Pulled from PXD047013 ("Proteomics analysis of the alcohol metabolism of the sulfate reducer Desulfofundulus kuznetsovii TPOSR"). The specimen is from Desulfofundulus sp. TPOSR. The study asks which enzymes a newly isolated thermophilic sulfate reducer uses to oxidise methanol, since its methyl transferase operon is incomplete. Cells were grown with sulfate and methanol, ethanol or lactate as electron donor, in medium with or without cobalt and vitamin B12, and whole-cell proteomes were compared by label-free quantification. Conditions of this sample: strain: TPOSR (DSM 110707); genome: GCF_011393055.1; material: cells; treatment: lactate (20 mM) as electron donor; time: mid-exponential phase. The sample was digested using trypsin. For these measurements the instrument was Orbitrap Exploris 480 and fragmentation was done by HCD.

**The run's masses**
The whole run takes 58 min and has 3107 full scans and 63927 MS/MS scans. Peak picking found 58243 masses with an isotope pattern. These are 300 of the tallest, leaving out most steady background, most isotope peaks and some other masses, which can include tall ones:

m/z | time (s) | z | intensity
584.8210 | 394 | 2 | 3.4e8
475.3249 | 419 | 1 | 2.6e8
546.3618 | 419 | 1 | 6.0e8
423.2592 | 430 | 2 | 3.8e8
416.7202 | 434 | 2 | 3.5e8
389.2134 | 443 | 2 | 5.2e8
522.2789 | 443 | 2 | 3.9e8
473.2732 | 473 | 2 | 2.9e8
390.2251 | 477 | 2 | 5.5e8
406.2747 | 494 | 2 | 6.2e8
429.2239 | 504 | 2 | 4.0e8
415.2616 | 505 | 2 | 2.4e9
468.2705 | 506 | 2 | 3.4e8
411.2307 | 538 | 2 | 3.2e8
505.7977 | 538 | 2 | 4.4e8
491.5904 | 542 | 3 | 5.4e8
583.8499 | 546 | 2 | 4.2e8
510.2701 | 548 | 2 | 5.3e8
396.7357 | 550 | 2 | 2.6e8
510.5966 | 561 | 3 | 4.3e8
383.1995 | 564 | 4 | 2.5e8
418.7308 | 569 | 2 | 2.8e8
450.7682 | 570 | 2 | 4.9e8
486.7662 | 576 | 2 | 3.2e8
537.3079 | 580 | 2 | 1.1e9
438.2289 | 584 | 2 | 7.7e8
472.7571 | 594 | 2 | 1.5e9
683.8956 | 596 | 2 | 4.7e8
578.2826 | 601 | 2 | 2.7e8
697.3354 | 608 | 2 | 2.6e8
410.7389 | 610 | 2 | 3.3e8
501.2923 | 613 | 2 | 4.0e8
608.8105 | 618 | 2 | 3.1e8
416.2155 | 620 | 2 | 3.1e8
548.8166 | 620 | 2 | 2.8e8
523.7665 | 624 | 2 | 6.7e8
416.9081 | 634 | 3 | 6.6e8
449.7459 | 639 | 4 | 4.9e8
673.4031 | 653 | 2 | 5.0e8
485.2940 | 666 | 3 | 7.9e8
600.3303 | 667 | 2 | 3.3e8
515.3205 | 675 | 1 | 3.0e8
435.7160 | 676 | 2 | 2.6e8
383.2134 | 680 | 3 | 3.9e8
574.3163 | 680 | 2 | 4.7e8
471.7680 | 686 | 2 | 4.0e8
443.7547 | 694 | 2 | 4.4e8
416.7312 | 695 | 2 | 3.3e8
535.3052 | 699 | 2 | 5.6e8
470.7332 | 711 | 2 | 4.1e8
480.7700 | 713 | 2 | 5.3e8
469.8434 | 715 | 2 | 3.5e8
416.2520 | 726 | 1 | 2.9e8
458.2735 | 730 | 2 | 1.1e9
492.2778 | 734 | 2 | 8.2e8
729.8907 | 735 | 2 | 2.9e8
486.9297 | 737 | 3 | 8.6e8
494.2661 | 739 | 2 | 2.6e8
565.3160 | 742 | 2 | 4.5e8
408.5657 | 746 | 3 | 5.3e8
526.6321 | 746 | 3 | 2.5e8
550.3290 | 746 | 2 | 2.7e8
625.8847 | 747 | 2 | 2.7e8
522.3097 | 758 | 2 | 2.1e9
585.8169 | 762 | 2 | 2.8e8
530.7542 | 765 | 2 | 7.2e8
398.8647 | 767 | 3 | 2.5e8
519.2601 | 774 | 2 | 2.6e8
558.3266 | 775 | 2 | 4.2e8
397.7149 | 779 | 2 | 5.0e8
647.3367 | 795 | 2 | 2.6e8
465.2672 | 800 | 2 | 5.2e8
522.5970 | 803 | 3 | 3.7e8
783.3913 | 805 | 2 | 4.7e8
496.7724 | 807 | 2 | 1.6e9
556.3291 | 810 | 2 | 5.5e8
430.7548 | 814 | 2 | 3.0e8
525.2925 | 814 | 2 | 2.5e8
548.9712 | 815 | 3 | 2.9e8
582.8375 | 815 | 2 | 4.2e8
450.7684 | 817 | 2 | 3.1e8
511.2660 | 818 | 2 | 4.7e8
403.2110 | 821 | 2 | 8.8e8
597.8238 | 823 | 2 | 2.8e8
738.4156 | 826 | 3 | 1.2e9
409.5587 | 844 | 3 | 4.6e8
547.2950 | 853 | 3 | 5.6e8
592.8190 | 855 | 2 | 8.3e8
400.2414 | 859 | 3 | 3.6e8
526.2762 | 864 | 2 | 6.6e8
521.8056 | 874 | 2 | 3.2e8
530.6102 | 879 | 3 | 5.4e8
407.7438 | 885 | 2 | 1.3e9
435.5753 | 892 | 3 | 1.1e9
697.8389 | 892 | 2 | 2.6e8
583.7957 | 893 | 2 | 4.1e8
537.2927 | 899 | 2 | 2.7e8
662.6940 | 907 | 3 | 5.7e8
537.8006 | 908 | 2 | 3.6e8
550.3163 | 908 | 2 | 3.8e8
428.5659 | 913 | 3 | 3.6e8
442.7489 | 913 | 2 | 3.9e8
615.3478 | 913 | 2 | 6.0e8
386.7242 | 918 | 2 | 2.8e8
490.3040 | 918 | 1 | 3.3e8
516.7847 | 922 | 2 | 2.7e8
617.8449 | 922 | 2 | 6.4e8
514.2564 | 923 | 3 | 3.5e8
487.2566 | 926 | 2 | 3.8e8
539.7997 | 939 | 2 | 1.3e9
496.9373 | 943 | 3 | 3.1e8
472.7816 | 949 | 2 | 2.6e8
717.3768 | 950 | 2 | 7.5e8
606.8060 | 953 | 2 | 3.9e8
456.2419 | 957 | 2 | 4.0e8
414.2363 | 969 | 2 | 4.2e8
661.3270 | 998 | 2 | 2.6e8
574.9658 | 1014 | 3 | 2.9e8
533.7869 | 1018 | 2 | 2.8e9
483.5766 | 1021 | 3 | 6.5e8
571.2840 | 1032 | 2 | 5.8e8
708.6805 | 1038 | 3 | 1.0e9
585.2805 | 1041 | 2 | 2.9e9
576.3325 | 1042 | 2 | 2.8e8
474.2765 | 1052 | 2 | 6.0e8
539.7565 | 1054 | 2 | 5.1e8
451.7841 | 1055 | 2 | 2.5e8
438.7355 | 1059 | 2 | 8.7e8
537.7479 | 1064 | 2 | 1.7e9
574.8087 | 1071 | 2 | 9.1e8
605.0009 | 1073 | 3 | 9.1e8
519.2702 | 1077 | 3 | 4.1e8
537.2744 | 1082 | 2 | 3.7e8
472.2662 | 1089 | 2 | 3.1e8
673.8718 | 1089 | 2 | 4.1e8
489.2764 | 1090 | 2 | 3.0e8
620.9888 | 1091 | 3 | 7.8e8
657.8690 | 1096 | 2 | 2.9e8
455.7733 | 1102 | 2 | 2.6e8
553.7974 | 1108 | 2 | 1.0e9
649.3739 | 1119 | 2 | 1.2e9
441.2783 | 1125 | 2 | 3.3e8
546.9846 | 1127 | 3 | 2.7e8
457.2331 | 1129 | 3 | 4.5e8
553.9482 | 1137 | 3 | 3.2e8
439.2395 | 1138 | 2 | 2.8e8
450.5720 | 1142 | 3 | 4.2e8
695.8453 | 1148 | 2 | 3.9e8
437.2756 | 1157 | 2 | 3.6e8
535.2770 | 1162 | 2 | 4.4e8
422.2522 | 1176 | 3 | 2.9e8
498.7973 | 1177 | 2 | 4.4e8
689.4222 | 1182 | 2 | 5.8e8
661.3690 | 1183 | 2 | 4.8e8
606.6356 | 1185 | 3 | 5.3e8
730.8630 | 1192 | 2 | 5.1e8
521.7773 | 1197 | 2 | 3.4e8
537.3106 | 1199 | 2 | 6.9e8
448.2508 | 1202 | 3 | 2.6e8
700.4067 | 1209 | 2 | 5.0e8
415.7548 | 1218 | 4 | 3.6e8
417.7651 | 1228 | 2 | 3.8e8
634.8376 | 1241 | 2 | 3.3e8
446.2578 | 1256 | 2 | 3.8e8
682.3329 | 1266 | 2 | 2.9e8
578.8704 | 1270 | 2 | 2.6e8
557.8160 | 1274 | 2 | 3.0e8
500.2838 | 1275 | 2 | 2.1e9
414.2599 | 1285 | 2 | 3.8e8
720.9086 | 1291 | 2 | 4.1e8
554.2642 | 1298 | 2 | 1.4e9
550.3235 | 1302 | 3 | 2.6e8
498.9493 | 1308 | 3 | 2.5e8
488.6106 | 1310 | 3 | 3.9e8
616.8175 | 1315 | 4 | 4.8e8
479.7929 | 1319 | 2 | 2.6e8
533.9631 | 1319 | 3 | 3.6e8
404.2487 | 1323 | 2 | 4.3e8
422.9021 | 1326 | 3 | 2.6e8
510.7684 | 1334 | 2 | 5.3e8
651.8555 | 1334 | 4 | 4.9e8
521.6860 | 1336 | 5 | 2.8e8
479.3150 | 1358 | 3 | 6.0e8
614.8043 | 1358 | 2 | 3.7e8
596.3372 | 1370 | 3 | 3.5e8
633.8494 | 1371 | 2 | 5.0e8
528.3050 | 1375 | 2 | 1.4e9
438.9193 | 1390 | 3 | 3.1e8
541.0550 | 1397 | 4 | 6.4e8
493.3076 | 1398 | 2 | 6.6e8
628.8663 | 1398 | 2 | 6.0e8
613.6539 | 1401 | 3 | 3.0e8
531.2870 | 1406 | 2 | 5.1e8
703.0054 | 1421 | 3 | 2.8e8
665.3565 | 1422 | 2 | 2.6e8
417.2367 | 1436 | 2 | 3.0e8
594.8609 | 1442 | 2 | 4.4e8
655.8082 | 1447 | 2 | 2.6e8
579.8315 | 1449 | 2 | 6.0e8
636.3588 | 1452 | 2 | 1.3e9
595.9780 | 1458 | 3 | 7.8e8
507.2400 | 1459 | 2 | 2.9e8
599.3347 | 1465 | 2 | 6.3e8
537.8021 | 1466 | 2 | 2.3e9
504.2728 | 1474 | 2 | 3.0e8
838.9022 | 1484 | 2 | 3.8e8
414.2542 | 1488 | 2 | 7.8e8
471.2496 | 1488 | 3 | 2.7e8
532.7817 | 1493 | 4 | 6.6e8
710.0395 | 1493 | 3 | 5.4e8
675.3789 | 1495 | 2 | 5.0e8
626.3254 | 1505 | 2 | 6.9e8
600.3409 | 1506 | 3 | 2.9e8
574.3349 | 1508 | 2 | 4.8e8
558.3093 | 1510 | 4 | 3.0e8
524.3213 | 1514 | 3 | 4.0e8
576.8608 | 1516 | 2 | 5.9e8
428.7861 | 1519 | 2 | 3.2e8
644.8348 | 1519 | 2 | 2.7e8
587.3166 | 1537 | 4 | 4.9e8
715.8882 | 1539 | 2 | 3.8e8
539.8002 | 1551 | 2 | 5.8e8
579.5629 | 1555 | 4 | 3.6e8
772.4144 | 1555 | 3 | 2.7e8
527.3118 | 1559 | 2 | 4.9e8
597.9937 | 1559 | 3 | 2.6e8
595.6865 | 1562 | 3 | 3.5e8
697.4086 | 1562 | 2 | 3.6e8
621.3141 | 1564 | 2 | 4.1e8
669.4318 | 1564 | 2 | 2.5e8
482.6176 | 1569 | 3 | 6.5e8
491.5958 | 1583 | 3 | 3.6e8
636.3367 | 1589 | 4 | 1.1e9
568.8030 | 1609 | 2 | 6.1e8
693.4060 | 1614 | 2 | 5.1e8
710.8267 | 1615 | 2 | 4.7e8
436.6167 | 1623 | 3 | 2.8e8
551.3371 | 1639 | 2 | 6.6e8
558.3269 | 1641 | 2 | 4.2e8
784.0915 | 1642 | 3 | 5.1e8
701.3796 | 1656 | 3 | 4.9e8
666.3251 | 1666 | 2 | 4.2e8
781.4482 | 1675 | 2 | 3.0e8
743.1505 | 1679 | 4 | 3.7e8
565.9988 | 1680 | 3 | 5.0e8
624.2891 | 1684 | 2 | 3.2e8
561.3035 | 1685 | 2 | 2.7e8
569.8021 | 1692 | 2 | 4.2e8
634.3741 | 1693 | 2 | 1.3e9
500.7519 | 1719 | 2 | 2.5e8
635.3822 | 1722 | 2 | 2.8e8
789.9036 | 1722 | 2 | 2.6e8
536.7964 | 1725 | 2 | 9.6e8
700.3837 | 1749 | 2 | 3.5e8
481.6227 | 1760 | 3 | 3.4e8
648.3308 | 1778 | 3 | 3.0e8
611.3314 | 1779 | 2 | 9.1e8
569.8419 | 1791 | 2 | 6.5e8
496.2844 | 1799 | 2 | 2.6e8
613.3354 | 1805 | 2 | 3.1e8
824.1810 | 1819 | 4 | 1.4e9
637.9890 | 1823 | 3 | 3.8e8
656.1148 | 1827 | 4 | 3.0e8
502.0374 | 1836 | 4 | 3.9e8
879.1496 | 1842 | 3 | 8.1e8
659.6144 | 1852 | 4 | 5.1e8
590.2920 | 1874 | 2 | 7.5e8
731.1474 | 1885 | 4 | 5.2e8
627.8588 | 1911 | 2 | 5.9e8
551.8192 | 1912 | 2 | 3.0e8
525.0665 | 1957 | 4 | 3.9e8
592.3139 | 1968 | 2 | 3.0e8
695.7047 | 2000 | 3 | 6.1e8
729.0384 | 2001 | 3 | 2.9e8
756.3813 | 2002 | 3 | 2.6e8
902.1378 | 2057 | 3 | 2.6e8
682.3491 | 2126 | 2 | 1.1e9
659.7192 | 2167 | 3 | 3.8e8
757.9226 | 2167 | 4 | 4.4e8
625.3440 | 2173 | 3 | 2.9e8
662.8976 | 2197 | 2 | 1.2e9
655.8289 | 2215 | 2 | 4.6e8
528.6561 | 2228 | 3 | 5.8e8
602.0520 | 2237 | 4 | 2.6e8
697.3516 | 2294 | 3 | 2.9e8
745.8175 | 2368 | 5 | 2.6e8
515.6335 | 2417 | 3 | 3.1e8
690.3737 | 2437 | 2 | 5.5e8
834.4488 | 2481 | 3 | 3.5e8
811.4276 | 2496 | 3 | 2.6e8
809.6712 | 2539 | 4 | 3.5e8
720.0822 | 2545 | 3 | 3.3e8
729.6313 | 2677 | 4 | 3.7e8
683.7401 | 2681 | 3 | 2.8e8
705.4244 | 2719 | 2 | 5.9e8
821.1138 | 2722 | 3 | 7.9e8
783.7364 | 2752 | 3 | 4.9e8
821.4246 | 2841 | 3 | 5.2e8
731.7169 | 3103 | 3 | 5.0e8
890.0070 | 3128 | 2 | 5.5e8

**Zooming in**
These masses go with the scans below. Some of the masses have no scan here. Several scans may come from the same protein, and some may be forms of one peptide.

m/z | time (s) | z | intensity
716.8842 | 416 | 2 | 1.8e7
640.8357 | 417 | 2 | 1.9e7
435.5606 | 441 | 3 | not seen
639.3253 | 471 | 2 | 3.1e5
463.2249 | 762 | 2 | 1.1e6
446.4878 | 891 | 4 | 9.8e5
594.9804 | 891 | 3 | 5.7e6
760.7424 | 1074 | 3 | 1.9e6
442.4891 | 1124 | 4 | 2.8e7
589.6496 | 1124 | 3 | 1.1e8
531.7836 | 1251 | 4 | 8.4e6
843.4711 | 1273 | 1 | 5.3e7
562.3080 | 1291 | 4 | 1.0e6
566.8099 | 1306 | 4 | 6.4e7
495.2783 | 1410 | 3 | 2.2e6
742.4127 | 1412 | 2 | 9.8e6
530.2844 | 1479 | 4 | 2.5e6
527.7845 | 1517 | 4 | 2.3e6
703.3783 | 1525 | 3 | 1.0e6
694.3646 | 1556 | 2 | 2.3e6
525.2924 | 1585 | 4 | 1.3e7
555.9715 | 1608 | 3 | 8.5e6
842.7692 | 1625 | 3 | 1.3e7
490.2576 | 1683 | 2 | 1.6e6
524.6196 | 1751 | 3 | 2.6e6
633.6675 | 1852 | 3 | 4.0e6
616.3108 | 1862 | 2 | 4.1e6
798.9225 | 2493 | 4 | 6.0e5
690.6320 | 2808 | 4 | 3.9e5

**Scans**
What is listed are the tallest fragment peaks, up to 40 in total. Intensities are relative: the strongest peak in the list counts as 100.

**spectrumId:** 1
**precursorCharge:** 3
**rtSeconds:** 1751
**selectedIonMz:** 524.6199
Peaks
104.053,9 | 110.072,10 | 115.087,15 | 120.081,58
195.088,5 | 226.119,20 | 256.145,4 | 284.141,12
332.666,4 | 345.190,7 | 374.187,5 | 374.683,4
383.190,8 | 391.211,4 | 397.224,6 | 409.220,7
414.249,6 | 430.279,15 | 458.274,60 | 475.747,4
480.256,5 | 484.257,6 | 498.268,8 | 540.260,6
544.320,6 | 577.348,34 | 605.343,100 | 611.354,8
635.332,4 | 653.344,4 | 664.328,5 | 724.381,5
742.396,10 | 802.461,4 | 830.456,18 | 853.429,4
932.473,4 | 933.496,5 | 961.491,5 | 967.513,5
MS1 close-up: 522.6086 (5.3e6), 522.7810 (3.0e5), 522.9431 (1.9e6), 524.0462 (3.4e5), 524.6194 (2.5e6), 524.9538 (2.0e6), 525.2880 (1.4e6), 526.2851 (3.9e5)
Top hit: RSTIFPQMIGHTLA
P(correct): 0.45
Close rivals: RSTIFPQMIGHTIA, probability 0.45
Mass alone cannot separate the I and L versions.
Ion assignments, taking the likeliest candidate:
imm. M: 104.053
imm. H: 110.072
imm. F: 120.081
int GH: 195.088
int PQ: 226.119
b3: 345.190
int IGHT: 409.220
a4: 430.279
b4: 458.274
y9-NH3^2+: 475.747
y5-H2O: 480.256
y9^2+: 484.257
y5: 498.268
a5: 577.348
b5: 605.343
y6: 611.354
int PQMIGH: 664.328
y7-H2O: 724.381
y7: 742.396
a7: 802.461
b7: 830.456
y8-NH3: 853.429
a8: 933.496
b8: 961.491
y9: 967.513

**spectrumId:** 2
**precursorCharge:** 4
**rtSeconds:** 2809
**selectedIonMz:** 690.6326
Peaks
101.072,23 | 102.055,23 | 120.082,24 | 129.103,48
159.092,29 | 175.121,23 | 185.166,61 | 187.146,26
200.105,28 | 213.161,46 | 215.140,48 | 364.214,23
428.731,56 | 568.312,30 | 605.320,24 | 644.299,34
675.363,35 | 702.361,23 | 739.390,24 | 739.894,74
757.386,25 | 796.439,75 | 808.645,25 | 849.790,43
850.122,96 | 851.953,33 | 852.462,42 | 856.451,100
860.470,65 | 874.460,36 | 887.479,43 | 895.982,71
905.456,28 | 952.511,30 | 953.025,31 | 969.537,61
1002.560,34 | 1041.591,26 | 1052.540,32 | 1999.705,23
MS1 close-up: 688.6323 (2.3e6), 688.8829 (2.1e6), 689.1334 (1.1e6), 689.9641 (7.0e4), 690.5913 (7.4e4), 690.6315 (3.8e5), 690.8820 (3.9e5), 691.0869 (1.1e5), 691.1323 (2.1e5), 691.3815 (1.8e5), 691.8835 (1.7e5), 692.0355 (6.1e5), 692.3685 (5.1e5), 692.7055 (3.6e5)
Top hit: VLTRQEELAQLEAYLKDLQEEIK
P(correct): 0.99
Ion assignments:
imm. Q: 101.072
imm. E: 102.055
y1-H2O: 129.103
a2: 185.166
int LT-CO: 187.146
int AQ: 200.105
b2: 213.161
int LT: 215.140
b6^2+: 364.214
b7^2+: 428.731
y11^2+: 675.363
y12^2+: 739.894
y13^2+: 796.439
y21^3+: 849.790
y21^3+ isotope: 850.122
y14-NH3^2+: 851.953
b7: 856.451
y14^2+: 860.470
y7: 874.460
y22^3+: 887.479
y15^2+: 895.982
y16^2+: 952.511
b8: 969.537
y8: 1002.560

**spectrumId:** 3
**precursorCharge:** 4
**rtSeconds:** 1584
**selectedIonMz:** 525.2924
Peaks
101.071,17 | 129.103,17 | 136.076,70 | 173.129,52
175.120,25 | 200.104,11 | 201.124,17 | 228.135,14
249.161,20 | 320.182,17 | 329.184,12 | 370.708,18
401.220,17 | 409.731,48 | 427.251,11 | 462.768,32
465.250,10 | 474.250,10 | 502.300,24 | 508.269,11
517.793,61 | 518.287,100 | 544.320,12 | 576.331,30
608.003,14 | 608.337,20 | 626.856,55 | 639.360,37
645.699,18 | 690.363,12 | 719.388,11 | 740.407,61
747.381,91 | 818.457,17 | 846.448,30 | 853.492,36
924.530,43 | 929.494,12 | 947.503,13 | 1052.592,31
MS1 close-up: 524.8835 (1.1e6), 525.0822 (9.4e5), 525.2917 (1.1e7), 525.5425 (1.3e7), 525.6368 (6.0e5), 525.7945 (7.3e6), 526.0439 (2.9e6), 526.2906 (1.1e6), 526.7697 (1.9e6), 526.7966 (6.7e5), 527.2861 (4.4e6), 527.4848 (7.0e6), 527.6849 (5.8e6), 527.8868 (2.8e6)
Top hit: YLREQGVTVQALTHEVVR
P(correct): 0.99
Ion assignments:
imm. Q: 101.071
imm. Y: 136.076
int VT-CO: 173.129
y1: 175.120
int QA: 200.104
int VT: 201.124
int VQ: 228.135
a2: 249.161
y5^2+: 320.182
int TVQ: 329.184
y6^2+: 370.708
y7^2+: 427.251
y8^2+: 462.768
b8-H2O^2+: 465.250
b8^2+: 474.250
y4: 502.300
y9-H2O^2+: 517.793
y9-NH3^2+: 518.287
y10^2+: 576.331
y16^3+: 608.003
y16^3+ isotope: 608.337
y11^2+: 626.856
y5: 639.360
y17^3+: 645.699
b5: 690.363
a6: 719.388
y6: 740.407
b6: 747.381
a7: 818.457
b7: 846.448
y7: 853.492
y8: 924.530
b8-H2O: 929.494
b8: 947.503
y9: 1052.592

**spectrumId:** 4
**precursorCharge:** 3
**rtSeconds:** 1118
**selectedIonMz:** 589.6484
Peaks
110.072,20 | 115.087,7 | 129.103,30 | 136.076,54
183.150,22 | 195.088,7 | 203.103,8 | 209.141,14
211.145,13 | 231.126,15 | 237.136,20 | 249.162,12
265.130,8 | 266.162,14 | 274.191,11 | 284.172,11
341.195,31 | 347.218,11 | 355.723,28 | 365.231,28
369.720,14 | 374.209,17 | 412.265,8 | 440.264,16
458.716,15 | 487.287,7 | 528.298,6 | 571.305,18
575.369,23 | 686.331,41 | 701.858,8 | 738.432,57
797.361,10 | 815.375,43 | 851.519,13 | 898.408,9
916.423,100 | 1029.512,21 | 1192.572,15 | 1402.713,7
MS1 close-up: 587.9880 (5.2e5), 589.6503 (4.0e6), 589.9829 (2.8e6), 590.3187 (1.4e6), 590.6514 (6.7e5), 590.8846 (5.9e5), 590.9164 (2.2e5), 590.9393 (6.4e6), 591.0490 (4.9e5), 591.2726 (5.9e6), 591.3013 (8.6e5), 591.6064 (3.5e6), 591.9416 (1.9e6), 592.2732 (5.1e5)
Top hit: KHVPIYITEDMVGHK
P(correct): 0.99
Ion assignments:
imm. H: 110.072
y1-H2O: 129.103
imm. Y: 136.076
int PI-CO: 183.150
int GH: 195.088
int HV-CO: 209.141
int PI: 211.145
int HV: 237.136
b2: 266.162
y2: 284.172
y3: 341.195
b3-H2O: 347.218
b3: 365.231
b6^2+: 369.720
int PIY: 374.209
y4: 440.264
y8^2+: 458.716
y5: 571.305
b5: 575.369
y6: 686.331
y12^2+: 701.858
b6: 738.432
y7-H2O: 797.361
y7: 815.375
b7: 851.519
y8-H2O: 898.408
y8: 916.423
y9: 1029.512
y10: 1192.572
y12: 1402.713

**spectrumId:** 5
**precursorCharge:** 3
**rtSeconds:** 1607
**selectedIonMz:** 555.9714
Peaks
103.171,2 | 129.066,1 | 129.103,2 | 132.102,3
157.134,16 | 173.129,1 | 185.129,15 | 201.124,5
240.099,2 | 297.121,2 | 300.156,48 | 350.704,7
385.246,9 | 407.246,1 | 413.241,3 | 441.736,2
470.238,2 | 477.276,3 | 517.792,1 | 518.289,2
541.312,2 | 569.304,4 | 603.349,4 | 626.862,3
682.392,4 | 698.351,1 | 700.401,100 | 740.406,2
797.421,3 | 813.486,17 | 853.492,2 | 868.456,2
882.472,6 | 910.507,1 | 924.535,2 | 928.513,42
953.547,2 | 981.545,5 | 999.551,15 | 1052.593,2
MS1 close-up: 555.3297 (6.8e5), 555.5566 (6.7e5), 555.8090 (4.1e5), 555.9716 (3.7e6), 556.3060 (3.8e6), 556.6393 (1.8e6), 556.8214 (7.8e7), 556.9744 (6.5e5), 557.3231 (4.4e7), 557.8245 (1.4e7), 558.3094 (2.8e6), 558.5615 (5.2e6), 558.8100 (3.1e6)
Against scan 3, the neutral mass is about 432.25 Da lighter. Shared peaks include scan 3's y6, y7, y8, y9 and y11^2+.
Top hit: EQGVTVQALTHEVVR
P(correct): 0.90
Ion assignments:
b2-H2O: 240.099
b3-H2O: 297.121
y9-H2O^2+: 517.792
y9-NH3^2+: 518.289
y11^2+: 626.862
y6: 740.406
y7: 853.492
y8: 924.535
y9: 1052.593

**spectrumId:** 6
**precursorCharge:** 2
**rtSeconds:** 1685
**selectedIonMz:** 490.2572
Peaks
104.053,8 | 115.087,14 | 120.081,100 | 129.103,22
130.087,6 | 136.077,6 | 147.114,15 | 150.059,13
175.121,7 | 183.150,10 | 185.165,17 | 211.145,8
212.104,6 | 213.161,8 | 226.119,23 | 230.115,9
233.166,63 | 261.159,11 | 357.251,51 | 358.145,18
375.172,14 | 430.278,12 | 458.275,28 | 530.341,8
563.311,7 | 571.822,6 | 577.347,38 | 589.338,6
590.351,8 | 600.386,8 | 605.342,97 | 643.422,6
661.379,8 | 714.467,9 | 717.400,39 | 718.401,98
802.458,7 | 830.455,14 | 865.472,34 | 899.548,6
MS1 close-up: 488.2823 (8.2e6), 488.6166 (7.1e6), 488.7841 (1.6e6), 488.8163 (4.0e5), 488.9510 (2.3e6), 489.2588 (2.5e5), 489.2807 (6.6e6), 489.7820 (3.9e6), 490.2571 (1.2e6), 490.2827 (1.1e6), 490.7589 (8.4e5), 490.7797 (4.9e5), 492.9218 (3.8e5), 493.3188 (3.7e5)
Top hit: RSTIFPQM
P(correct): 0.25
Close rivals: anything else, probability 0.75
Ion assignments:
imm. M: 104.053
imm. F: 120.081
y1: 150.059
y3-NH3: 358.145
y3: 375.172
a4: 430.278
b4: 458.275
a5: 577.347
b5: 605.342
a7: 802.458
b7: 830.455

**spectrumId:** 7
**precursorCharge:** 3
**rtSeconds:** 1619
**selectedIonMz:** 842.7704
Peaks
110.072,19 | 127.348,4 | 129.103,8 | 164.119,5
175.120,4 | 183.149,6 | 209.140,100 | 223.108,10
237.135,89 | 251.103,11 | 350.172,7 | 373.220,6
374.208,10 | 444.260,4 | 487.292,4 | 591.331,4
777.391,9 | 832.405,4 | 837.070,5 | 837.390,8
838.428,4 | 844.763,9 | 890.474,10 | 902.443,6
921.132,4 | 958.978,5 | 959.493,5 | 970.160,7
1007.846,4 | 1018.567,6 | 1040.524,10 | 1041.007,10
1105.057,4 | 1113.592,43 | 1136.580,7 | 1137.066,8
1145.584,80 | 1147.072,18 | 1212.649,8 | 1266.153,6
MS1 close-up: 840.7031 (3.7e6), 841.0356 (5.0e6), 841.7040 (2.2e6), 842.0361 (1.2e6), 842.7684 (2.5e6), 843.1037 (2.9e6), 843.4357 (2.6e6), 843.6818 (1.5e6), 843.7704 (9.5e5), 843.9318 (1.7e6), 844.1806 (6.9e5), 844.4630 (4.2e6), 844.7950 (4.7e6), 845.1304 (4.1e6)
Top hit: HVPIYITEDM[+15.9949]VGHKLGEFAPTR
P(correct): 0.99
Ion assignments:
imm. H: 110.072
y1: 175.120
a2: 209.140
b2: 237.135
y3: 373.220
int PIY: 374.208
y4: 444.260
int PIYI: 487.292
y5: 591.331
y7: 777.391
y8: 890.474
y16^2+: 902.443
y17^2+: 958.978
b17-H2O^2+: 959.493
y9: 1018.567
y18^2+: 1040.524
y20-H2O^2+: 1136.580
y20-NH3^2+: 1137.066
y20^2+: 1145.584
y11: 1212.649

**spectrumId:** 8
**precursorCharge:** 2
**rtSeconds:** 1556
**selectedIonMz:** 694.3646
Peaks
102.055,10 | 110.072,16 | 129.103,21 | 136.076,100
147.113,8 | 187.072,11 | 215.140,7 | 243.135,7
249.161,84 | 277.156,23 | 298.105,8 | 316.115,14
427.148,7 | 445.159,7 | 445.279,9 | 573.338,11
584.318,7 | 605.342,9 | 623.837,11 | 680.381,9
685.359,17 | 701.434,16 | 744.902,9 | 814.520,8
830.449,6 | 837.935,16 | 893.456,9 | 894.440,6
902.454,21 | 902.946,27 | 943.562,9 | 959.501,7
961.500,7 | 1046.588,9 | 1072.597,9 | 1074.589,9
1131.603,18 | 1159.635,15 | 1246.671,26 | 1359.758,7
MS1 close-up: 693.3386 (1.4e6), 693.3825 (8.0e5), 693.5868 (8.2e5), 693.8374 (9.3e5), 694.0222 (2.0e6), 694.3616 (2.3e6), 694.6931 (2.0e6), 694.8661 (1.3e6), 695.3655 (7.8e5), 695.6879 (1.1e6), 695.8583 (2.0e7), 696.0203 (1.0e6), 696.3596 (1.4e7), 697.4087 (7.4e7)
Top hit: RSTIFPQMIGHT
P(correct): 0.80
Close rivals: anything else, probability 0.20
Ion assignments:
y1-H2O: 102.055
imm. H: 110.072
b5: 605.342
p-H2O^2+: 685.359
b7: 830.449
b8: 961.500
a9: 1046.588
b9: 1074.589
b10: 1131.603

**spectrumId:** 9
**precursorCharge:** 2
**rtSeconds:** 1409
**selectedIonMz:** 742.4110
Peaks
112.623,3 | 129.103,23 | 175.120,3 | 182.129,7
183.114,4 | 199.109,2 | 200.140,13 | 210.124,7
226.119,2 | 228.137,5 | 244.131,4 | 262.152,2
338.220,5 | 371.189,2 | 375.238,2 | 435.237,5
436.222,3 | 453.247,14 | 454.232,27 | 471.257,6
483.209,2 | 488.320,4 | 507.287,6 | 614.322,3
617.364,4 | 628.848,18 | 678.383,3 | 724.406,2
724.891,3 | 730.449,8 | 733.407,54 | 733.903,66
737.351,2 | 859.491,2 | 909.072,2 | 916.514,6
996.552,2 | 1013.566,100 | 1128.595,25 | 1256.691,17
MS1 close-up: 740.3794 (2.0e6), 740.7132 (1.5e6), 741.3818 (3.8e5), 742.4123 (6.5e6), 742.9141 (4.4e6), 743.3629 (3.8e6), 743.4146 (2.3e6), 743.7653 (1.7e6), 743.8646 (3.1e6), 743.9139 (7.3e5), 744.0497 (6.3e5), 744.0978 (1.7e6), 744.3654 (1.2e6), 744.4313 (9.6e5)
Top hit: QVKDPGEIELLSR
P(correct): 0.99
Ion assignments:
y1: 175.120
a2: 200.140
b2-H2O: 210.124
b2: 228.137
int KD: 244.131
y2: 262.152
b3-H2O: 338.220
y3: 375.238
b4-H2O: 453.247
b4-NH3: 454.232
b4: 471.257
y4: 488.320
y9^2+: 507.287
y5: 617.364
y11^2+: 628.848
y12^2+: 678.383
y6: 730.449
p-H2O^2+: 733.407
p-NH3^2+: 733.903
b7-NH3: 737.351
y7: 859.491
y8: 916.514
y9: 1013.566
y10: 1128.595
y11: 1256.691

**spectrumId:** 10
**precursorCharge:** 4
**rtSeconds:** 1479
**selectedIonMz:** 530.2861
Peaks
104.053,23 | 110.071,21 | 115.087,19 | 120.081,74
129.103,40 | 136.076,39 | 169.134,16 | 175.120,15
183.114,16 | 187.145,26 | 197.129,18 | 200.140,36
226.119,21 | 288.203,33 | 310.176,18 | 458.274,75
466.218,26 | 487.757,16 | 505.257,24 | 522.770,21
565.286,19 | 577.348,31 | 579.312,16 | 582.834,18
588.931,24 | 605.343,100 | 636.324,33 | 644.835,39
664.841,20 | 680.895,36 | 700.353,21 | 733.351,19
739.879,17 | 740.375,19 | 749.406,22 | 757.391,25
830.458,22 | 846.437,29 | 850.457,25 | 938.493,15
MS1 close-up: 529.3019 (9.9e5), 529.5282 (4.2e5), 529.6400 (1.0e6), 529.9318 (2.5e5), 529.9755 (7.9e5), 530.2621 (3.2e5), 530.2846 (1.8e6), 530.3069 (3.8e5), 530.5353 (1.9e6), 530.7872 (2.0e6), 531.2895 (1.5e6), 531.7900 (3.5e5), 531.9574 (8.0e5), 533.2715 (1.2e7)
Top hit: RSTIFPQMIGHTLAVHD[-18.0106]GR
P(correct): 0.45
Close rivals: RSTIFPQMIGHTIAVHD[-18.0106]GR, probability 0.45
Mass alone cannot separate the I and L versions.
Ion assignments, taking the likeliest candidate:
imm. M: 104.053
imm. H: 110.071
imm. F: 120.081
y1: 175.120
int PQ: 226.119
b4: 458.274
y4: 466.218
y10^2+: 522.770
y5: 565.286
a5: 577.348
y11^2+: 579.312
b5: 605.343
y6: 636.324
y12^2+: 644.835
y13-NH3^2+: 700.353
y7: 749.406
y14^2+: 757.391
b7: 830.458
y8: 850.457

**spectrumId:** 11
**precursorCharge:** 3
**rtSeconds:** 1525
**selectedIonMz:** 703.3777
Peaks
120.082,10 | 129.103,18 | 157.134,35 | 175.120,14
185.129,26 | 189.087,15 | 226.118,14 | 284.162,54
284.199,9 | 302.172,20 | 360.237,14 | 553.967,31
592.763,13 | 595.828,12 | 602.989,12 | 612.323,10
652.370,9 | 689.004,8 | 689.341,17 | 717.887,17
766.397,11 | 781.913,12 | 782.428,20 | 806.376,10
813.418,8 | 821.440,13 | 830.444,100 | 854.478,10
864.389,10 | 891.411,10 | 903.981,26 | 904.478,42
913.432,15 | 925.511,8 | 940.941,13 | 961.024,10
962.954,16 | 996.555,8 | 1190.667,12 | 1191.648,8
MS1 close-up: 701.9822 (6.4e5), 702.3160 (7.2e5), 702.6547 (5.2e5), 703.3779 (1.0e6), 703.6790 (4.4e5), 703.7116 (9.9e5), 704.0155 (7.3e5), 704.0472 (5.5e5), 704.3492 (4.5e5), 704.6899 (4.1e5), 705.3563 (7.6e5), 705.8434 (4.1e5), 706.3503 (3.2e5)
Top hit: STIFPQMIGHTLAVHDGRK
P(correct): 0.50
Close rivals: STIFPQMIGHTIAVHDGRK, probability 0.50
Mass alone cannot separate the I and L versions.
Ion assignments, taking the likeliest candidate:
imm. F: 120.082
y1-H2O: 129.103
int LA-CO: 157.134
int LA: 185.129
b2: 189.087
int PQ: 226.118
b3-H2O: 284.162
int LAV: 284.199
b3: 302.172
y3: 360.237
y11^2+: 595.828
y16^3+: 602.989
y5: 612.323
y12^2+: 652.370
y13^2+: 717.887
y14^2+: 781.913
y7: 782.428
y15-H2O^2+: 821.440
y15^2+: 830.444
y16^2+: 903.981
y16^2+ isotope: 904.478
y9: 996.555

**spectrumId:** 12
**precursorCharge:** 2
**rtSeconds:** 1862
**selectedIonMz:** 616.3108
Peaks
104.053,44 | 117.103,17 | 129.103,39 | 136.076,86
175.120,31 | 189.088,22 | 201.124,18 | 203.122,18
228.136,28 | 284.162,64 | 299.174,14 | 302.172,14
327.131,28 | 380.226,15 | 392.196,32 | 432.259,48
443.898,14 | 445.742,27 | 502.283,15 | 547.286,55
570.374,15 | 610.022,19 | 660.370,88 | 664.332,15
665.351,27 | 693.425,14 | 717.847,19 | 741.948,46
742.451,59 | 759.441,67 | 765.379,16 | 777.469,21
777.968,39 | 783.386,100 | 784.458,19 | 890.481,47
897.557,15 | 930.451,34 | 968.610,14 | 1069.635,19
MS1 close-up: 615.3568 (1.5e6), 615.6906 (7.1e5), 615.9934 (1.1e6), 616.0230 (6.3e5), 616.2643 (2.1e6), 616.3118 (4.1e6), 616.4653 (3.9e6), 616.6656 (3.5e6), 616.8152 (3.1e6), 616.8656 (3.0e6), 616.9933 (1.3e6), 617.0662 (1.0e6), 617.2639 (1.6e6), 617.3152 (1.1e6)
Top hit: STIFPQMIGHT
P(correct): 0.50
Close rivals: anything else, probability 0.50
Ion assignments:
imm. M: 104.053
b2: 189.088
b3-H2O: 284.162
b3: 302.172
y7^2+: 392.196
y7-H2O: 765.379
y7: 783.386
y8: 930.451

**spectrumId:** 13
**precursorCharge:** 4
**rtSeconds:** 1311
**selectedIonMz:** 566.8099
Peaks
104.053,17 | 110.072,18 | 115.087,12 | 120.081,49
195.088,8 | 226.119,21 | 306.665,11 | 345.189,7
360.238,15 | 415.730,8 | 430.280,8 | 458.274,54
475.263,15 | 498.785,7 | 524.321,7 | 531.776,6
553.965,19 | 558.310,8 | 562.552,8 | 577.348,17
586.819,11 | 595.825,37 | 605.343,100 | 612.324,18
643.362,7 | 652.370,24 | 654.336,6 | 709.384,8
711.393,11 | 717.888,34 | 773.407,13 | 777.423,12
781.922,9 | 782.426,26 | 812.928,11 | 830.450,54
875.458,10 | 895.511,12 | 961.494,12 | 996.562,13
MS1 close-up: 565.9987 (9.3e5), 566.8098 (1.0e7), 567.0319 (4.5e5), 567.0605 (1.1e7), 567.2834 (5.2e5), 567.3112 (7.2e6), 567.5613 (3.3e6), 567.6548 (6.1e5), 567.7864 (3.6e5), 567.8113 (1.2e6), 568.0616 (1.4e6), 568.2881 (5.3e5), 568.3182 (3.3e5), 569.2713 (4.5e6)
Top hit: RSTIFPQMIGHTLAVHDGRK
P(correct): 0.50
Close rivals: RSTIFPQMIGHTIAVHDGRK, probability 0.50
Mass alone cannot separate the I and L versions.
Ion assignments, taking the likeliest candidate:
imm. M: 104.053
imm. H: 110.072
imm. F: 120.081
int GH: 195.088
int PQ: 226.119
y5^2+: 306.665
b3: 345.189
y3: 360.238
b7^2+: 415.730
a4: 430.280
b4: 458.274
y4: 475.263
y9^2+: 498.785
y15^3+: 553.965
y10-H2O^2+: 558.310
p-NH3^4+: 562.552
a5: 577.348
y11-H2O^2+: 586.819
y11^2+: 595.825
b5: 605.343
y5: 612.324
y12-H2O^2+: 643.362
y12^2+: 652.370
y6: 711.393
y13^2+: 717.888
y14-NH3^2+: 773.407
b14^2+: 777.423
y14^2+: 781.922
y7: 782.426
b7: 830.450
y8: 895.511
b8: 961.494
y9: 996.562

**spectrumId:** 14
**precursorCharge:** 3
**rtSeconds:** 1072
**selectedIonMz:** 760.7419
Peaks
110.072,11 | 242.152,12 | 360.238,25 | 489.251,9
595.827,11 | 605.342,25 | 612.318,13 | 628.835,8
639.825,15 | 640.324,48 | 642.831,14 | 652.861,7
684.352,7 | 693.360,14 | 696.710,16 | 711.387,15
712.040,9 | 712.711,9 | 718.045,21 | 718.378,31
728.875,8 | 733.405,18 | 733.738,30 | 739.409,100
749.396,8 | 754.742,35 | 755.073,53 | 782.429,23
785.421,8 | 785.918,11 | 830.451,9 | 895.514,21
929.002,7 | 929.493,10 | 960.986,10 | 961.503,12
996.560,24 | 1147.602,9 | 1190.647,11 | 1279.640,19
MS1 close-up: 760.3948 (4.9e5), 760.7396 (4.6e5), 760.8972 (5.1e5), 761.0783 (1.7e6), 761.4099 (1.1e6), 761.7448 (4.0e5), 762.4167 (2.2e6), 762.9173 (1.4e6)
Top hit: RSTIFPQM[+15.9949]IGHTLAVHDGRK
P(correct): 0.50
Close rivals: RSTIFPQM[+15.9949]IGHTIAVHDGRK, probability 0.50
Mass alone cannot separate the I and L versions.
Ion assignments, taking the likeliest candidate:
imm. H: 110.072
y3: 360.238
b8^2+: 489.251
y11^2+: 595.827
b5: 605.342
y5: 612.318
b11^2+: 642.831
b12-H2O^2+: 684.352
b12^2+: 693.360
y6: 711.387
p-CH4SO^3+: 739.409
p-H2O^3+: 754.742
p-NH3^3+: 755.073
y7: 782.429
b14^2+: 785.421
b14^2+ isotope: 785.918
b7: 830.451
y8: 895.514
b17^2+: 960.986
y9: 996.560
b10: 1147.602
y11: 1190.647

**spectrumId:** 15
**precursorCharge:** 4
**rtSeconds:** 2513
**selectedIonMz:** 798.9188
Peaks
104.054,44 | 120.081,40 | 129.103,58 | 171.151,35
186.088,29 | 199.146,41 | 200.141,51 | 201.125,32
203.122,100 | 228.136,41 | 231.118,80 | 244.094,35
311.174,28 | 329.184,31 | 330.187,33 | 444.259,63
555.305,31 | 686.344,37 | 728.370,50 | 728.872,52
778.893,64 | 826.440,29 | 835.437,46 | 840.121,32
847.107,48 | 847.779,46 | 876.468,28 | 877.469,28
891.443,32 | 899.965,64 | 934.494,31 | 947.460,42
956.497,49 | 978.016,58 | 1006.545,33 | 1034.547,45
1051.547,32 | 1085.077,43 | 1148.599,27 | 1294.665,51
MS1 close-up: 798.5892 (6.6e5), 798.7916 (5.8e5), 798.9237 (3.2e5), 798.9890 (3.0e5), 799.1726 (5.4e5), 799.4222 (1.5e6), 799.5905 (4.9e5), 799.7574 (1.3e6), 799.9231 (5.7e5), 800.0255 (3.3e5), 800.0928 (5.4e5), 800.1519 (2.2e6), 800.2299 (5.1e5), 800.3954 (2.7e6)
Top hit: ANVNPQKEGIMVLELTGDNYEQGLKYLR
P(correct): 0.90
Ion assignments:
imm. M: 104.054
b2: 186.088
int VNP: 311.174
y12^2+: 728.370
y12^2+ isotope: 728.872
y13^2+: 778.893
y14-H2O^2+: 826.440
y14^2+: 835.437
y15-NH3^2+: 891.443
y15^2+: 899.965
y16^2+: 956.497
b10: 1051.547

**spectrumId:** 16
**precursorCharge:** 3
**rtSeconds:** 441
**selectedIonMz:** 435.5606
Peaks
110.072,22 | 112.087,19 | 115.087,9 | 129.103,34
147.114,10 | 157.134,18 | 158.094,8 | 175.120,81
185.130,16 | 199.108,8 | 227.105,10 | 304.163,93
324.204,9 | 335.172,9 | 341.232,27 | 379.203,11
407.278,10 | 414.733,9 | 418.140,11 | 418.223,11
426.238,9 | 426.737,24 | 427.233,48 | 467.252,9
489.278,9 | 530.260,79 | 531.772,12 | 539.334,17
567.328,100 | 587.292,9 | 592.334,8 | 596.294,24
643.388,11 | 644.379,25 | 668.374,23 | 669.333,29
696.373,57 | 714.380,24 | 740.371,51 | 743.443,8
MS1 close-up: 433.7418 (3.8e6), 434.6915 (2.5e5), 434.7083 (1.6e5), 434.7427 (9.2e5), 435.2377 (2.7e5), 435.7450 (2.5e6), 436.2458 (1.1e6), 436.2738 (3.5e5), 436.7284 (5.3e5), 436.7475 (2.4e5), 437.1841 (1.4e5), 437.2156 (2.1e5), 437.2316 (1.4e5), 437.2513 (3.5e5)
Top hit: IEEMNAKGEKR
P(correct): 0.99
Ion assignments:
imm. R-NH3: 112.087
y1-NH3: 158.094
y1: 175.120
y8^2+: 467.252
y4: 489.278
y9^2+: 531.772
y10-H2O^2+: 587.292
y10^2+: 596.294

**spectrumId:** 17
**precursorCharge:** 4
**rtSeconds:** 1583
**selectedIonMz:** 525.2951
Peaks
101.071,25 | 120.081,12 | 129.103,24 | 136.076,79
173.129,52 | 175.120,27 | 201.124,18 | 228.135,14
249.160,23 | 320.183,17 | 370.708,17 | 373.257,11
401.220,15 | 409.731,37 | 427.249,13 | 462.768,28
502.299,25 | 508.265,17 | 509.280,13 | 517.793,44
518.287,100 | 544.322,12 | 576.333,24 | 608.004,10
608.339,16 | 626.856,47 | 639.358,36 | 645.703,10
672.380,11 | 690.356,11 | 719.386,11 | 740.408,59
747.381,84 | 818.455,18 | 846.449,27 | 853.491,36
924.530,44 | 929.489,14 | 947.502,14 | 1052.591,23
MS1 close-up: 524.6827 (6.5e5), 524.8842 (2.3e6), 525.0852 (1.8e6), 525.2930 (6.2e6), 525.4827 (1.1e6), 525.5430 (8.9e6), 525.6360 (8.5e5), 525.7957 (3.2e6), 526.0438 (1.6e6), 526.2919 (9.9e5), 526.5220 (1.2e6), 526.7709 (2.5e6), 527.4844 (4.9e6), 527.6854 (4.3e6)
Same precursor as scan 3 and at about the same time. The peaks in common include scan 3's y7^2+, y8, y8^2+, y9, y10^2+, y11^2+, y16^3+ and y17^3+.
Top hit: YLREQGVTVQALTHEVVR
P(correct): 0.99
Ion assignments:
imm. Q: 101.071
imm. Y: 136.076
int VT-CO: 173.129
y1: 175.120
int VT: 201.124
int VQ: 228.135
a2: 249.160
y5^2+: 320.183
y6^2+: 370.708
y3: 373.257
y7^2+: 427.249
y8^2+: 462.768
y4: 502.299
y9-H2O^2+: 517.793
y9-NH3^2+: 518.287
y10^2+: 576.333
y16^3+: 608.004
y16^3+ isotope: 608.339
y11^2+: 626.856
y5: 639.358
y17^3+: 645.703
b5: 690.356
a6: 719.386
y6: 740.408
b6: 747.381
a7: 818.455
b7: 846.449
y7: 853.491
y8: 924.530
b8-H2O: 929.489
b8: 947.502
y9: 1052.591

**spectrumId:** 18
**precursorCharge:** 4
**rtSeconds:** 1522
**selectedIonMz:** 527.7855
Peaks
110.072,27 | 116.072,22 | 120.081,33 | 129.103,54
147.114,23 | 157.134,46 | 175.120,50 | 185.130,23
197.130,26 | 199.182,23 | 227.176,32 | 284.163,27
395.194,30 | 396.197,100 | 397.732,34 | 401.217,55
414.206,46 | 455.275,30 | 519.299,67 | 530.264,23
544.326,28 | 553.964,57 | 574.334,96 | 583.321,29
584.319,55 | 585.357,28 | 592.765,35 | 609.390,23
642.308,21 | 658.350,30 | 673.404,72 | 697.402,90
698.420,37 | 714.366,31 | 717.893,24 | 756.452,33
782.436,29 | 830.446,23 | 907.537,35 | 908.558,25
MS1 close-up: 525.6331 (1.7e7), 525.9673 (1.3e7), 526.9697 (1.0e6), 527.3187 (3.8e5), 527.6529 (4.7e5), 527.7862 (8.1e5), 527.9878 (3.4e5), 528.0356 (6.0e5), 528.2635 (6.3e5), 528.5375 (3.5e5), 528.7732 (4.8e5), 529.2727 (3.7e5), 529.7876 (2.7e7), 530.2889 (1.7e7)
Top hit: STIFPQMIGHTLAVHDGRK
P(correct): 0.30
Close rivals: STIFPQMIGHTIAVHDGRK, probability 0.30; anything else, probability 0.40
Mass alone cannot separate the I and L versions.
Ion assignments, taking the likeliest candidate:
imm. H: 110.072
imm. F: 120.081
y1-H2O: 129.103
y1: 147.114
b3-H2O: 284.163
y15^3+: 553.964
y13^2+: 717.893
y7: 782.436
y15^2+: 830.446
Likely co-fragmented peptide: NVRVDIPLVGDVKR, 3+, precursor 527.32. Ions: y1 175.120, y5 574.334, b5 584.319, y6 673.404, b6 697.402, b8 907.537

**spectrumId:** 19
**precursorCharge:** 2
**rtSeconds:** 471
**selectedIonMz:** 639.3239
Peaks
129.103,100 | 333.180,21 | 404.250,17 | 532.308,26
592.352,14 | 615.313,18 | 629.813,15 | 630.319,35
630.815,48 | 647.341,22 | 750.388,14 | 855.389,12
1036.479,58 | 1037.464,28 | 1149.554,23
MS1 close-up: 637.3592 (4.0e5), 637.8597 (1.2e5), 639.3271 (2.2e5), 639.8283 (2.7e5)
Top hit: KIEEMN[+0.9840]AKGEK
P(correct): 0.98
Ion assignments:
y1-H2O: 129.103
y3: 333.180
y5: 532.308
p-H2O^2+: 630.319
p-NH3^2+: 630.815
y6: 647.341
y10: 1149.554

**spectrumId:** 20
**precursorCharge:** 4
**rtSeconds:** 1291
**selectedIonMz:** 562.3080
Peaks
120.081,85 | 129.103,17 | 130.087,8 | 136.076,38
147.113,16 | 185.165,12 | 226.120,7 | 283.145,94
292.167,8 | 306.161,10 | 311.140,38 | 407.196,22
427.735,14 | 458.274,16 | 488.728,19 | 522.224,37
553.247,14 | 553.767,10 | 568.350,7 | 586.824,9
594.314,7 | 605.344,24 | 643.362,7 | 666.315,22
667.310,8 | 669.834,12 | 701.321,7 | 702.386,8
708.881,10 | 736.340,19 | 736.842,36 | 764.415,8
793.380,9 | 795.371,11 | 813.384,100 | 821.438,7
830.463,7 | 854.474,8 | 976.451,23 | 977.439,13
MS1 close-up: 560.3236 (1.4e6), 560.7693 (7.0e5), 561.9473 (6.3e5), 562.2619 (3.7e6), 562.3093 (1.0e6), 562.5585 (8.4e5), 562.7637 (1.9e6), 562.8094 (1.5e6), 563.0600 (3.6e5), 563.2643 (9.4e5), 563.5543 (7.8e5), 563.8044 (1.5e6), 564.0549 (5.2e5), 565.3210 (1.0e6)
Top hit: RSTIFPQMIGHTLAVHD[-18.0106]GRK
P(correct): 0.20
Close rivals: RSTIFPQMIGHTIAVHD[-18.0106]GRK, probability 0.20; anything else, probability 0.60
Mass alone cannot separate the I and L versions.
Ion assignments, taking the likeliest candidate:
imm. F: 120.081
y1-H2O: 129.103
y1-NH3: 130.087
y1: 147.113
b4: 458.274
y11^2+: 586.824
y5: 594.314
b5: 605.344
y12^2+: 643.362
b6: 702.386
y13^2+: 708.881
y7: 764.415
y15^2+: 821.438
b7: 830.463

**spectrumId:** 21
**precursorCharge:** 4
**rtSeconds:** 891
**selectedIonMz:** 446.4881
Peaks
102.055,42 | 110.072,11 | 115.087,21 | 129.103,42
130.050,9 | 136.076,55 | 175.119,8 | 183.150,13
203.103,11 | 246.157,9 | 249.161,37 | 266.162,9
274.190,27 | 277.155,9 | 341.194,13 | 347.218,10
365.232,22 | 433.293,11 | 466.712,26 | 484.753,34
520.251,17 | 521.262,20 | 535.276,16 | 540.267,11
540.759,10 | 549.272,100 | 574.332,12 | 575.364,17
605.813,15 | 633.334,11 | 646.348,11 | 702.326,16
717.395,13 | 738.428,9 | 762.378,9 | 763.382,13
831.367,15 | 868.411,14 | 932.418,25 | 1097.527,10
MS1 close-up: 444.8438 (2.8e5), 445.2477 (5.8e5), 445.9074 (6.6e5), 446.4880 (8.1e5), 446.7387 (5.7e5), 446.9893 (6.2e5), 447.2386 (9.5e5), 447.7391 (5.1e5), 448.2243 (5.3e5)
Relative to scan 4, this peptide measures about 16.00 Da heavier. The peaks in common include that scan's b2, b3, b5, b6 and y3. Shifted by that mass, divided by the ion's charge: that scan's y6 to 702.326, y7 to 831.367, y8 to 932.418, y8^2+ to 466.712.
Top hit: KHVPIYITEDM[+15.9949]VGHK
P(correct): 0.99
Ion assignments:
imm. E: 102.055
imm. H: 110.072
y1-H2O: 129.103
imm. Y: 136.076
b2: 266.162
y3: 341.194
b3-H2O: 347.218
b3: 365.232
y8^2+: 466.712
b5: 575.364
y6: 702.326
b6: 738.428
y7: 831.367
y8: 932.418

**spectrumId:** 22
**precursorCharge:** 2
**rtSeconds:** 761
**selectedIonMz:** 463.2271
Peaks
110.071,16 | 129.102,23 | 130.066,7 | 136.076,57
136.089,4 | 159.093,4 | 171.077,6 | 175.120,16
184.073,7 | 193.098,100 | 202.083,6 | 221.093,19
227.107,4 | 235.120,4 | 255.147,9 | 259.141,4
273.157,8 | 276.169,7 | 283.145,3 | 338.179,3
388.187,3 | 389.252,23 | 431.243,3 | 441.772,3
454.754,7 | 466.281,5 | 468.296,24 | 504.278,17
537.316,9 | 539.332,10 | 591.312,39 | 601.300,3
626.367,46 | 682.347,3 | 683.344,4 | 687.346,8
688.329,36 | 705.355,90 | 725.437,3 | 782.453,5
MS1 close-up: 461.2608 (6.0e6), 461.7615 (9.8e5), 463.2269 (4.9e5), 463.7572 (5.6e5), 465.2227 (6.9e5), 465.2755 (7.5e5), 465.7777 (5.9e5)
Top hit: GYNSDLTR
P(correct): 0.99
Ion assignments:
imm. Y: 136.076
y1: 175.120
int NS-H2O: 184.073
a2: 193.098
int NS: 202.083
b2: 221.093
y2-NH3: 259.141
y2: 276.169
y3: 389.252
y4: 504.278
y5: 591.312
y6-H2O: 687.346
y6-NH3: 688.329
y6: 705.355

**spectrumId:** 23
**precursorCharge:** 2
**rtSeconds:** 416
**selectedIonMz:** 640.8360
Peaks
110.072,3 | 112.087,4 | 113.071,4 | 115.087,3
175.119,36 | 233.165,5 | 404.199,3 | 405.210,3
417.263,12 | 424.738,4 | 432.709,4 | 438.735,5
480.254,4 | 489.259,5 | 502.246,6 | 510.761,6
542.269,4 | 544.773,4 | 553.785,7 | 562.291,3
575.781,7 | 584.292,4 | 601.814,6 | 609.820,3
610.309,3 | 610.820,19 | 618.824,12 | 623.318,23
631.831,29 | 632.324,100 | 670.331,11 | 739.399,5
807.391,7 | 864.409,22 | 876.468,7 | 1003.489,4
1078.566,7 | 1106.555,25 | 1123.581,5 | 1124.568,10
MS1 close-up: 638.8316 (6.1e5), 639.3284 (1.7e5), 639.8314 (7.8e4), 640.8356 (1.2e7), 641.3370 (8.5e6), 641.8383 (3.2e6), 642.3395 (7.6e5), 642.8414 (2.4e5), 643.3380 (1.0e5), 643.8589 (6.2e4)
Top hit: LFRGHGAHTER
P(correct): 0.99
Ion assignments:
imm. H: 110.072
imm. R-NH3: 112.087
y1: 175.119
a2: 233.165
y7^2+: 404.199
y3: 405.210
b3: 417.263
y8^2+: 432.709
b8^2+: 438.735
b9-H2O^2+: 480.254
b9^2+: 489.259
y9-NH3^2+: 502.246
y9^2+: 510.761
y4: 542.269
b10-H2O^2+: 544.773
b10^2+: 553.785
y10-NH3^2+: 575.781
y10^2+: 584.292
p-H2O^2+: 631.831
p-NH3^2+: 632.324
y6: 670.331
b7: 739.399
y7: 807.391
y8: 864.409
b8: 876.468
y9-NH3: 1003.489
a10: 1078.566
b10: 1106.555

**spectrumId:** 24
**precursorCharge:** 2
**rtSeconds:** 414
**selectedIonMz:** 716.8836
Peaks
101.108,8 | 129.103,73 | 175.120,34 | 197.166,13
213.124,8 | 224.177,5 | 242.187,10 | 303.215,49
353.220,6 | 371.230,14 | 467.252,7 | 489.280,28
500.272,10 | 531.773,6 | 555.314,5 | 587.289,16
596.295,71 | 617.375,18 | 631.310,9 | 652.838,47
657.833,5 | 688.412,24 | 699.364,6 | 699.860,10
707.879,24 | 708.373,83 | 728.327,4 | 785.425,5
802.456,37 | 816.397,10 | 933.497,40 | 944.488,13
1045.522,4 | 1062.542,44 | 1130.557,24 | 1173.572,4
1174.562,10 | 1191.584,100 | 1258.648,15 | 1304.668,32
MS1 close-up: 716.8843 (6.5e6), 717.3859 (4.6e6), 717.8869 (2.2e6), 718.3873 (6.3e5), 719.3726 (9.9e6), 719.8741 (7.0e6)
Against scan 16, this peptide measures about 128.09 Da heavier. The peaks in common include that scan's y1, y4, y8^2+, y9^2+ and y10^2+.
Top hit: KIEEMNAKGEKR
P(correct): 0.99
Ion assignments:
a1: 101.108
y1: 175.120
b2-H2O: 224.177
b2: 242.187
y2: 303.215
b3-H2O: 353.220
b3: 371.230
y8^2+: 467.252
y4: 489.280
b4: 500.272
y9^2+: 531.773
y10-H2O^2+: 587.289
y10^2+: 596.295
y5: 617.375
b5: 631.310
y11^2+: 652.838
y6: 688.412
p-H2O^2+: 707.879
p-NH3^2+: 708.373
b6-NH3: 728.327
y7-NH3: 785.425
y7: 802.456
b7: 816.397
y8: 933.497
b8: 944.488
y9-NH3: 1045.522
y9: 1062.542
b10: 1130.557
y10-H2O: 1173.572
y10-NH3: 1174.562
y10: 1191.584
b11: 1258.648
y11: 1304.668

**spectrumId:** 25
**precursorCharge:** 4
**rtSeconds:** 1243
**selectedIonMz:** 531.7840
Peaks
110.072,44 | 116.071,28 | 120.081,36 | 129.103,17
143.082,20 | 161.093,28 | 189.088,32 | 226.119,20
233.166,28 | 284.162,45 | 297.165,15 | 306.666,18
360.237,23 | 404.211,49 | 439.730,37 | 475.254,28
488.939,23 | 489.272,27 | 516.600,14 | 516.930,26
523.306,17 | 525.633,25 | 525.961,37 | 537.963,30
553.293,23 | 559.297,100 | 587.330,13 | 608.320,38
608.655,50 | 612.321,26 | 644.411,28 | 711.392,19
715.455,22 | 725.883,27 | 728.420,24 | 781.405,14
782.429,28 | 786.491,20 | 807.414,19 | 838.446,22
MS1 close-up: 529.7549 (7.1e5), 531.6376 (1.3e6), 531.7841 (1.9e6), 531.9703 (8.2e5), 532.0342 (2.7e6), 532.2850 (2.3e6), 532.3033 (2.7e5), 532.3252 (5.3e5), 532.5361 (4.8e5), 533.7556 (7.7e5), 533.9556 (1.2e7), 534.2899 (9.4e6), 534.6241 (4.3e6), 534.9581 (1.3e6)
Top hit: STIFPQM[+15.9949]IGHTLAVHDGRK
P(correct): 0.50
Close rivals: STIFPQM[+15.9949]IGHTIAVHDGRK, probability 0.50
Mass alone cannot separate the I and L versions.
Ion assignments, taking the likeliest candidate:
imm. H: 110.072
imm. F: 120.081
y1-H2O: 129.103
a2: 161.093
b2: 189.088
int PQ: 226.119
b3-H2O: 284.162
y5^2+: 306.666
y3: 360.237
y15^3+: 559.297
y16^3+: 608.320
y16^3+ isotope: 608.655
y5: 612.321
y6: 711.392
y13^2+: 725.883
y14-NH3^2+: 781.405
y7: 782.429
y15^2+: 838.446

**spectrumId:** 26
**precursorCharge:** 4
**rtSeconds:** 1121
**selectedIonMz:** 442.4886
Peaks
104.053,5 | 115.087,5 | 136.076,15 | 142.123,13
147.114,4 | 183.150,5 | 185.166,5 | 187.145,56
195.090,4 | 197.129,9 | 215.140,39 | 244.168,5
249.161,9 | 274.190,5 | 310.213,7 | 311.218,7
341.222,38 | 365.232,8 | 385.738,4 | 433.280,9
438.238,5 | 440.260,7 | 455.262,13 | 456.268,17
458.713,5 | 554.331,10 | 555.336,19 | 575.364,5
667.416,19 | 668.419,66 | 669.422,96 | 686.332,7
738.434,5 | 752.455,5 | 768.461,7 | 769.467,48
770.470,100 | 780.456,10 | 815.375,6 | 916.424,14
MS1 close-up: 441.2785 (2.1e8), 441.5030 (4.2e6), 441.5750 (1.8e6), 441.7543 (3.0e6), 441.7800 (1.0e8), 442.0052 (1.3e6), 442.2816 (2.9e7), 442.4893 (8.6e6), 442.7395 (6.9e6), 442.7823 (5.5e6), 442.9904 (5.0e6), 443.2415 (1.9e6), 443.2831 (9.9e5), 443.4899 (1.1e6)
The same neutral mass as scan 4, in a different charge state and at about the same time. Shared peaks include that scan's b3, b5, b6, y4, y6, y7, y8 and y8^2+.
Top hit: KHVPIYITEDMVGHK
P(correct): 0.90
Ion assignments:
imm. M: 104.053
imm. Y: 136.076
y1: 147.114
b3: 365.232
y4: 440.260
y8^2+: 458.713
b5: 575.364
y6: 686.332
b6: 738.434
y7: 815.375
y8: 916.424
Likely co-fragmented peptide: ITLVNPPK, 2+, precursor 441.28. Ions: b2 215.140, y2 244.168, y3 341.222, y4 455.262, y5 554.331, y6 667.416, y7 768.461

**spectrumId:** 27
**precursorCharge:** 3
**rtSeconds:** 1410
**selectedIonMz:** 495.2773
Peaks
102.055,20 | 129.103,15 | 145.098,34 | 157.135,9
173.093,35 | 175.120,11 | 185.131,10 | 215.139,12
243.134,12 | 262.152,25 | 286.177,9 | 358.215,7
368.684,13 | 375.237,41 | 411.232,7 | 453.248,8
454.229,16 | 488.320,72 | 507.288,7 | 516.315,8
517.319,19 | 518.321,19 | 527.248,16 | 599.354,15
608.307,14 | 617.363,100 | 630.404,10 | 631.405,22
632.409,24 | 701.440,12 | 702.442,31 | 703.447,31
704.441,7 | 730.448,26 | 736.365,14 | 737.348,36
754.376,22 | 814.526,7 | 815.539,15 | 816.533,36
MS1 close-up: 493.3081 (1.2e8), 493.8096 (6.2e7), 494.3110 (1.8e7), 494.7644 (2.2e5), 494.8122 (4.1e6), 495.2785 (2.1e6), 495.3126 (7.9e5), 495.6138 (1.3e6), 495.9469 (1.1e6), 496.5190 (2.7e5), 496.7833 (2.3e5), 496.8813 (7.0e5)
Same neutral mass as scan 9, in a different charge state and at about the same time. The peaks in common include that scan's y1, y2, y3, y4, y5, y6 and y9^2+.
Top hit: QVKDPGEIELLSR
P(correct): 0.99
Ion assignments:
imm. E: 102.055
y1: 175.120
int EI-CO: 215.139
int EI: 243.134
y2: 262.152
b7-H2O^2+: 368.684
y3: 375.237
b4-H2O: 453.248
b4-NH3: 454.229
y4: 488.320
y9^2+: 507.288
y5-H2O: 599.354
b6-NH3: 608.307
y5: 617.363
y6: 730.448
b7-H2O: 736.365
b7-NH3: 737.348
b7: 754.376

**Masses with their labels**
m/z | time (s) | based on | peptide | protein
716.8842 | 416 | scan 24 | KIEEMNAKGEKR | rpsS
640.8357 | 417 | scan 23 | LFRGHGAHTER | rpsS
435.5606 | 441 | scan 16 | IEEMNAKGEKR | rpsS
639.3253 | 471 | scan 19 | KIEEMN[+0.9840]AKGEK | rpsS
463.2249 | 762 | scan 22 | GYNSDLTR | Xaa-Pro aminopeptidase (A0A1M6GIC1)
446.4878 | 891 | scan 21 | KHVPIYITEDM[+15.9949]VGHK | rpsS
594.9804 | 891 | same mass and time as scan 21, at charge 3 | KHVPIYITEDM[+15.9949]VGHK | rpsS
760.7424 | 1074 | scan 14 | RSTIFPQM[+15.9949]IGHTLAVHDGRK (I or L uncertain) | rpsS
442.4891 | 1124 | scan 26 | KHVPIYITEDMVGHK | rpsS
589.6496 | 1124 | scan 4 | KHVPIYITEDMVGHK | rpsS
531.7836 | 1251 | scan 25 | STIFPQM[+15.9949]IGHTLAVHDGRK (I or L uncertain) | rpsS
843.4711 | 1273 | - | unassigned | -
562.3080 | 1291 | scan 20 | RSTIFPQMIGHTLAVHD[-18.0106]GRK (only a guess) | rpsS, if the peptide is right
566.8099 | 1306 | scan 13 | RSTIFPQMIGHTLAVHDGRK (I or L uncertain) | rpsS
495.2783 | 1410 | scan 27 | QVKDPGEIELLSR | Xaa-Pro aminopeptidase (A0A1M6GIC1)
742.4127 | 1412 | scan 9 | QVKDPGEIELLSR | Xaa-Pro aminopeptidase (A0A1M6GIC1)
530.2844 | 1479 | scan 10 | RSTIFPQMIGHTLAVHD[-18.0106]GR (I or L uncertain) | rpsS
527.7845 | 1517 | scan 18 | STIFPQMIGHTLAVHDGRK (only a guess) | rpsS, if the peptide is right
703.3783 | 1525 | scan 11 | STIFPQMIGHTLAVHDGRK (I or L uncertain) | rpsS
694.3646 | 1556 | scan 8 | RSTIFPQMIGHT (uncertain) | rpsS, if the peptide is right
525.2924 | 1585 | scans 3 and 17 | YLREQGVTVQALTHEVVR | 4Fe-4S dicluster domain-containing protein (A0A1M6K6D8)
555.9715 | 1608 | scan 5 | EQGVTVQALTHEVVR | 4Fe-4S dicluster domain-containing protein (A0A1M6K6D8)
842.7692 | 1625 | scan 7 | HVPIYITEDM[+15.9949]VGHKLGEFAPTR | rpsS
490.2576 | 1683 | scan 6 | RSTIFPQM (only a guess) | rpsS, if the peptide is right
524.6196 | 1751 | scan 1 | RSTIFPQMIGHTLA (I or L uncertain) | rpsS
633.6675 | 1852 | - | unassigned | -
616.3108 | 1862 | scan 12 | STIFPQMIGHT (only a guess) | rpsS, if the peptide is right
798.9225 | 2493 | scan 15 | ANVNPQKEGIMVLELTGDNYEQGLKYLR | 4Fe-4S dicluster domain-containing protein (A0A1M6K6D8)
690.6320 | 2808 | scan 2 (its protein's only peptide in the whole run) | VLTRQEELAQLEAYLKDLQEEIK | DUF5320 domain-containing protein (A0A1M6IQL8) (rests on one peptide)

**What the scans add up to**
- Scans 1, 4, 7, 10, 11, 13, 14, 16, 19, 21, 23, 24, 25 and 26: 10 peptides of Small ribosomal subunit protein uS19 (rpsS, A0A1M6G877, Desulfofundulus thermosubterraneus). These scans cover residues 18-29 and 37-89 of its 94 residues. Scans 6, 8, 12, 18 and 20 may belong here too.
- Scans 3, 5, 15 and 17: 3 peptides of 4Fe-4S dicluster domain-containing protein (SAMN02745219_02793, A0A1M6K6D8, Desulfofundulus thermosubterraneus). These scans cover residues 36-78 of its 133 residues.
- Scans 9, 22 and 27: 2 peptides of Xaa-Pro aminopeptidase (SAMN02745219_01744, A0A1M6GIC1, Desulfofundulus thermosubterraneus). These scans cover residues 130-142 and 223-230 of its 361 residues.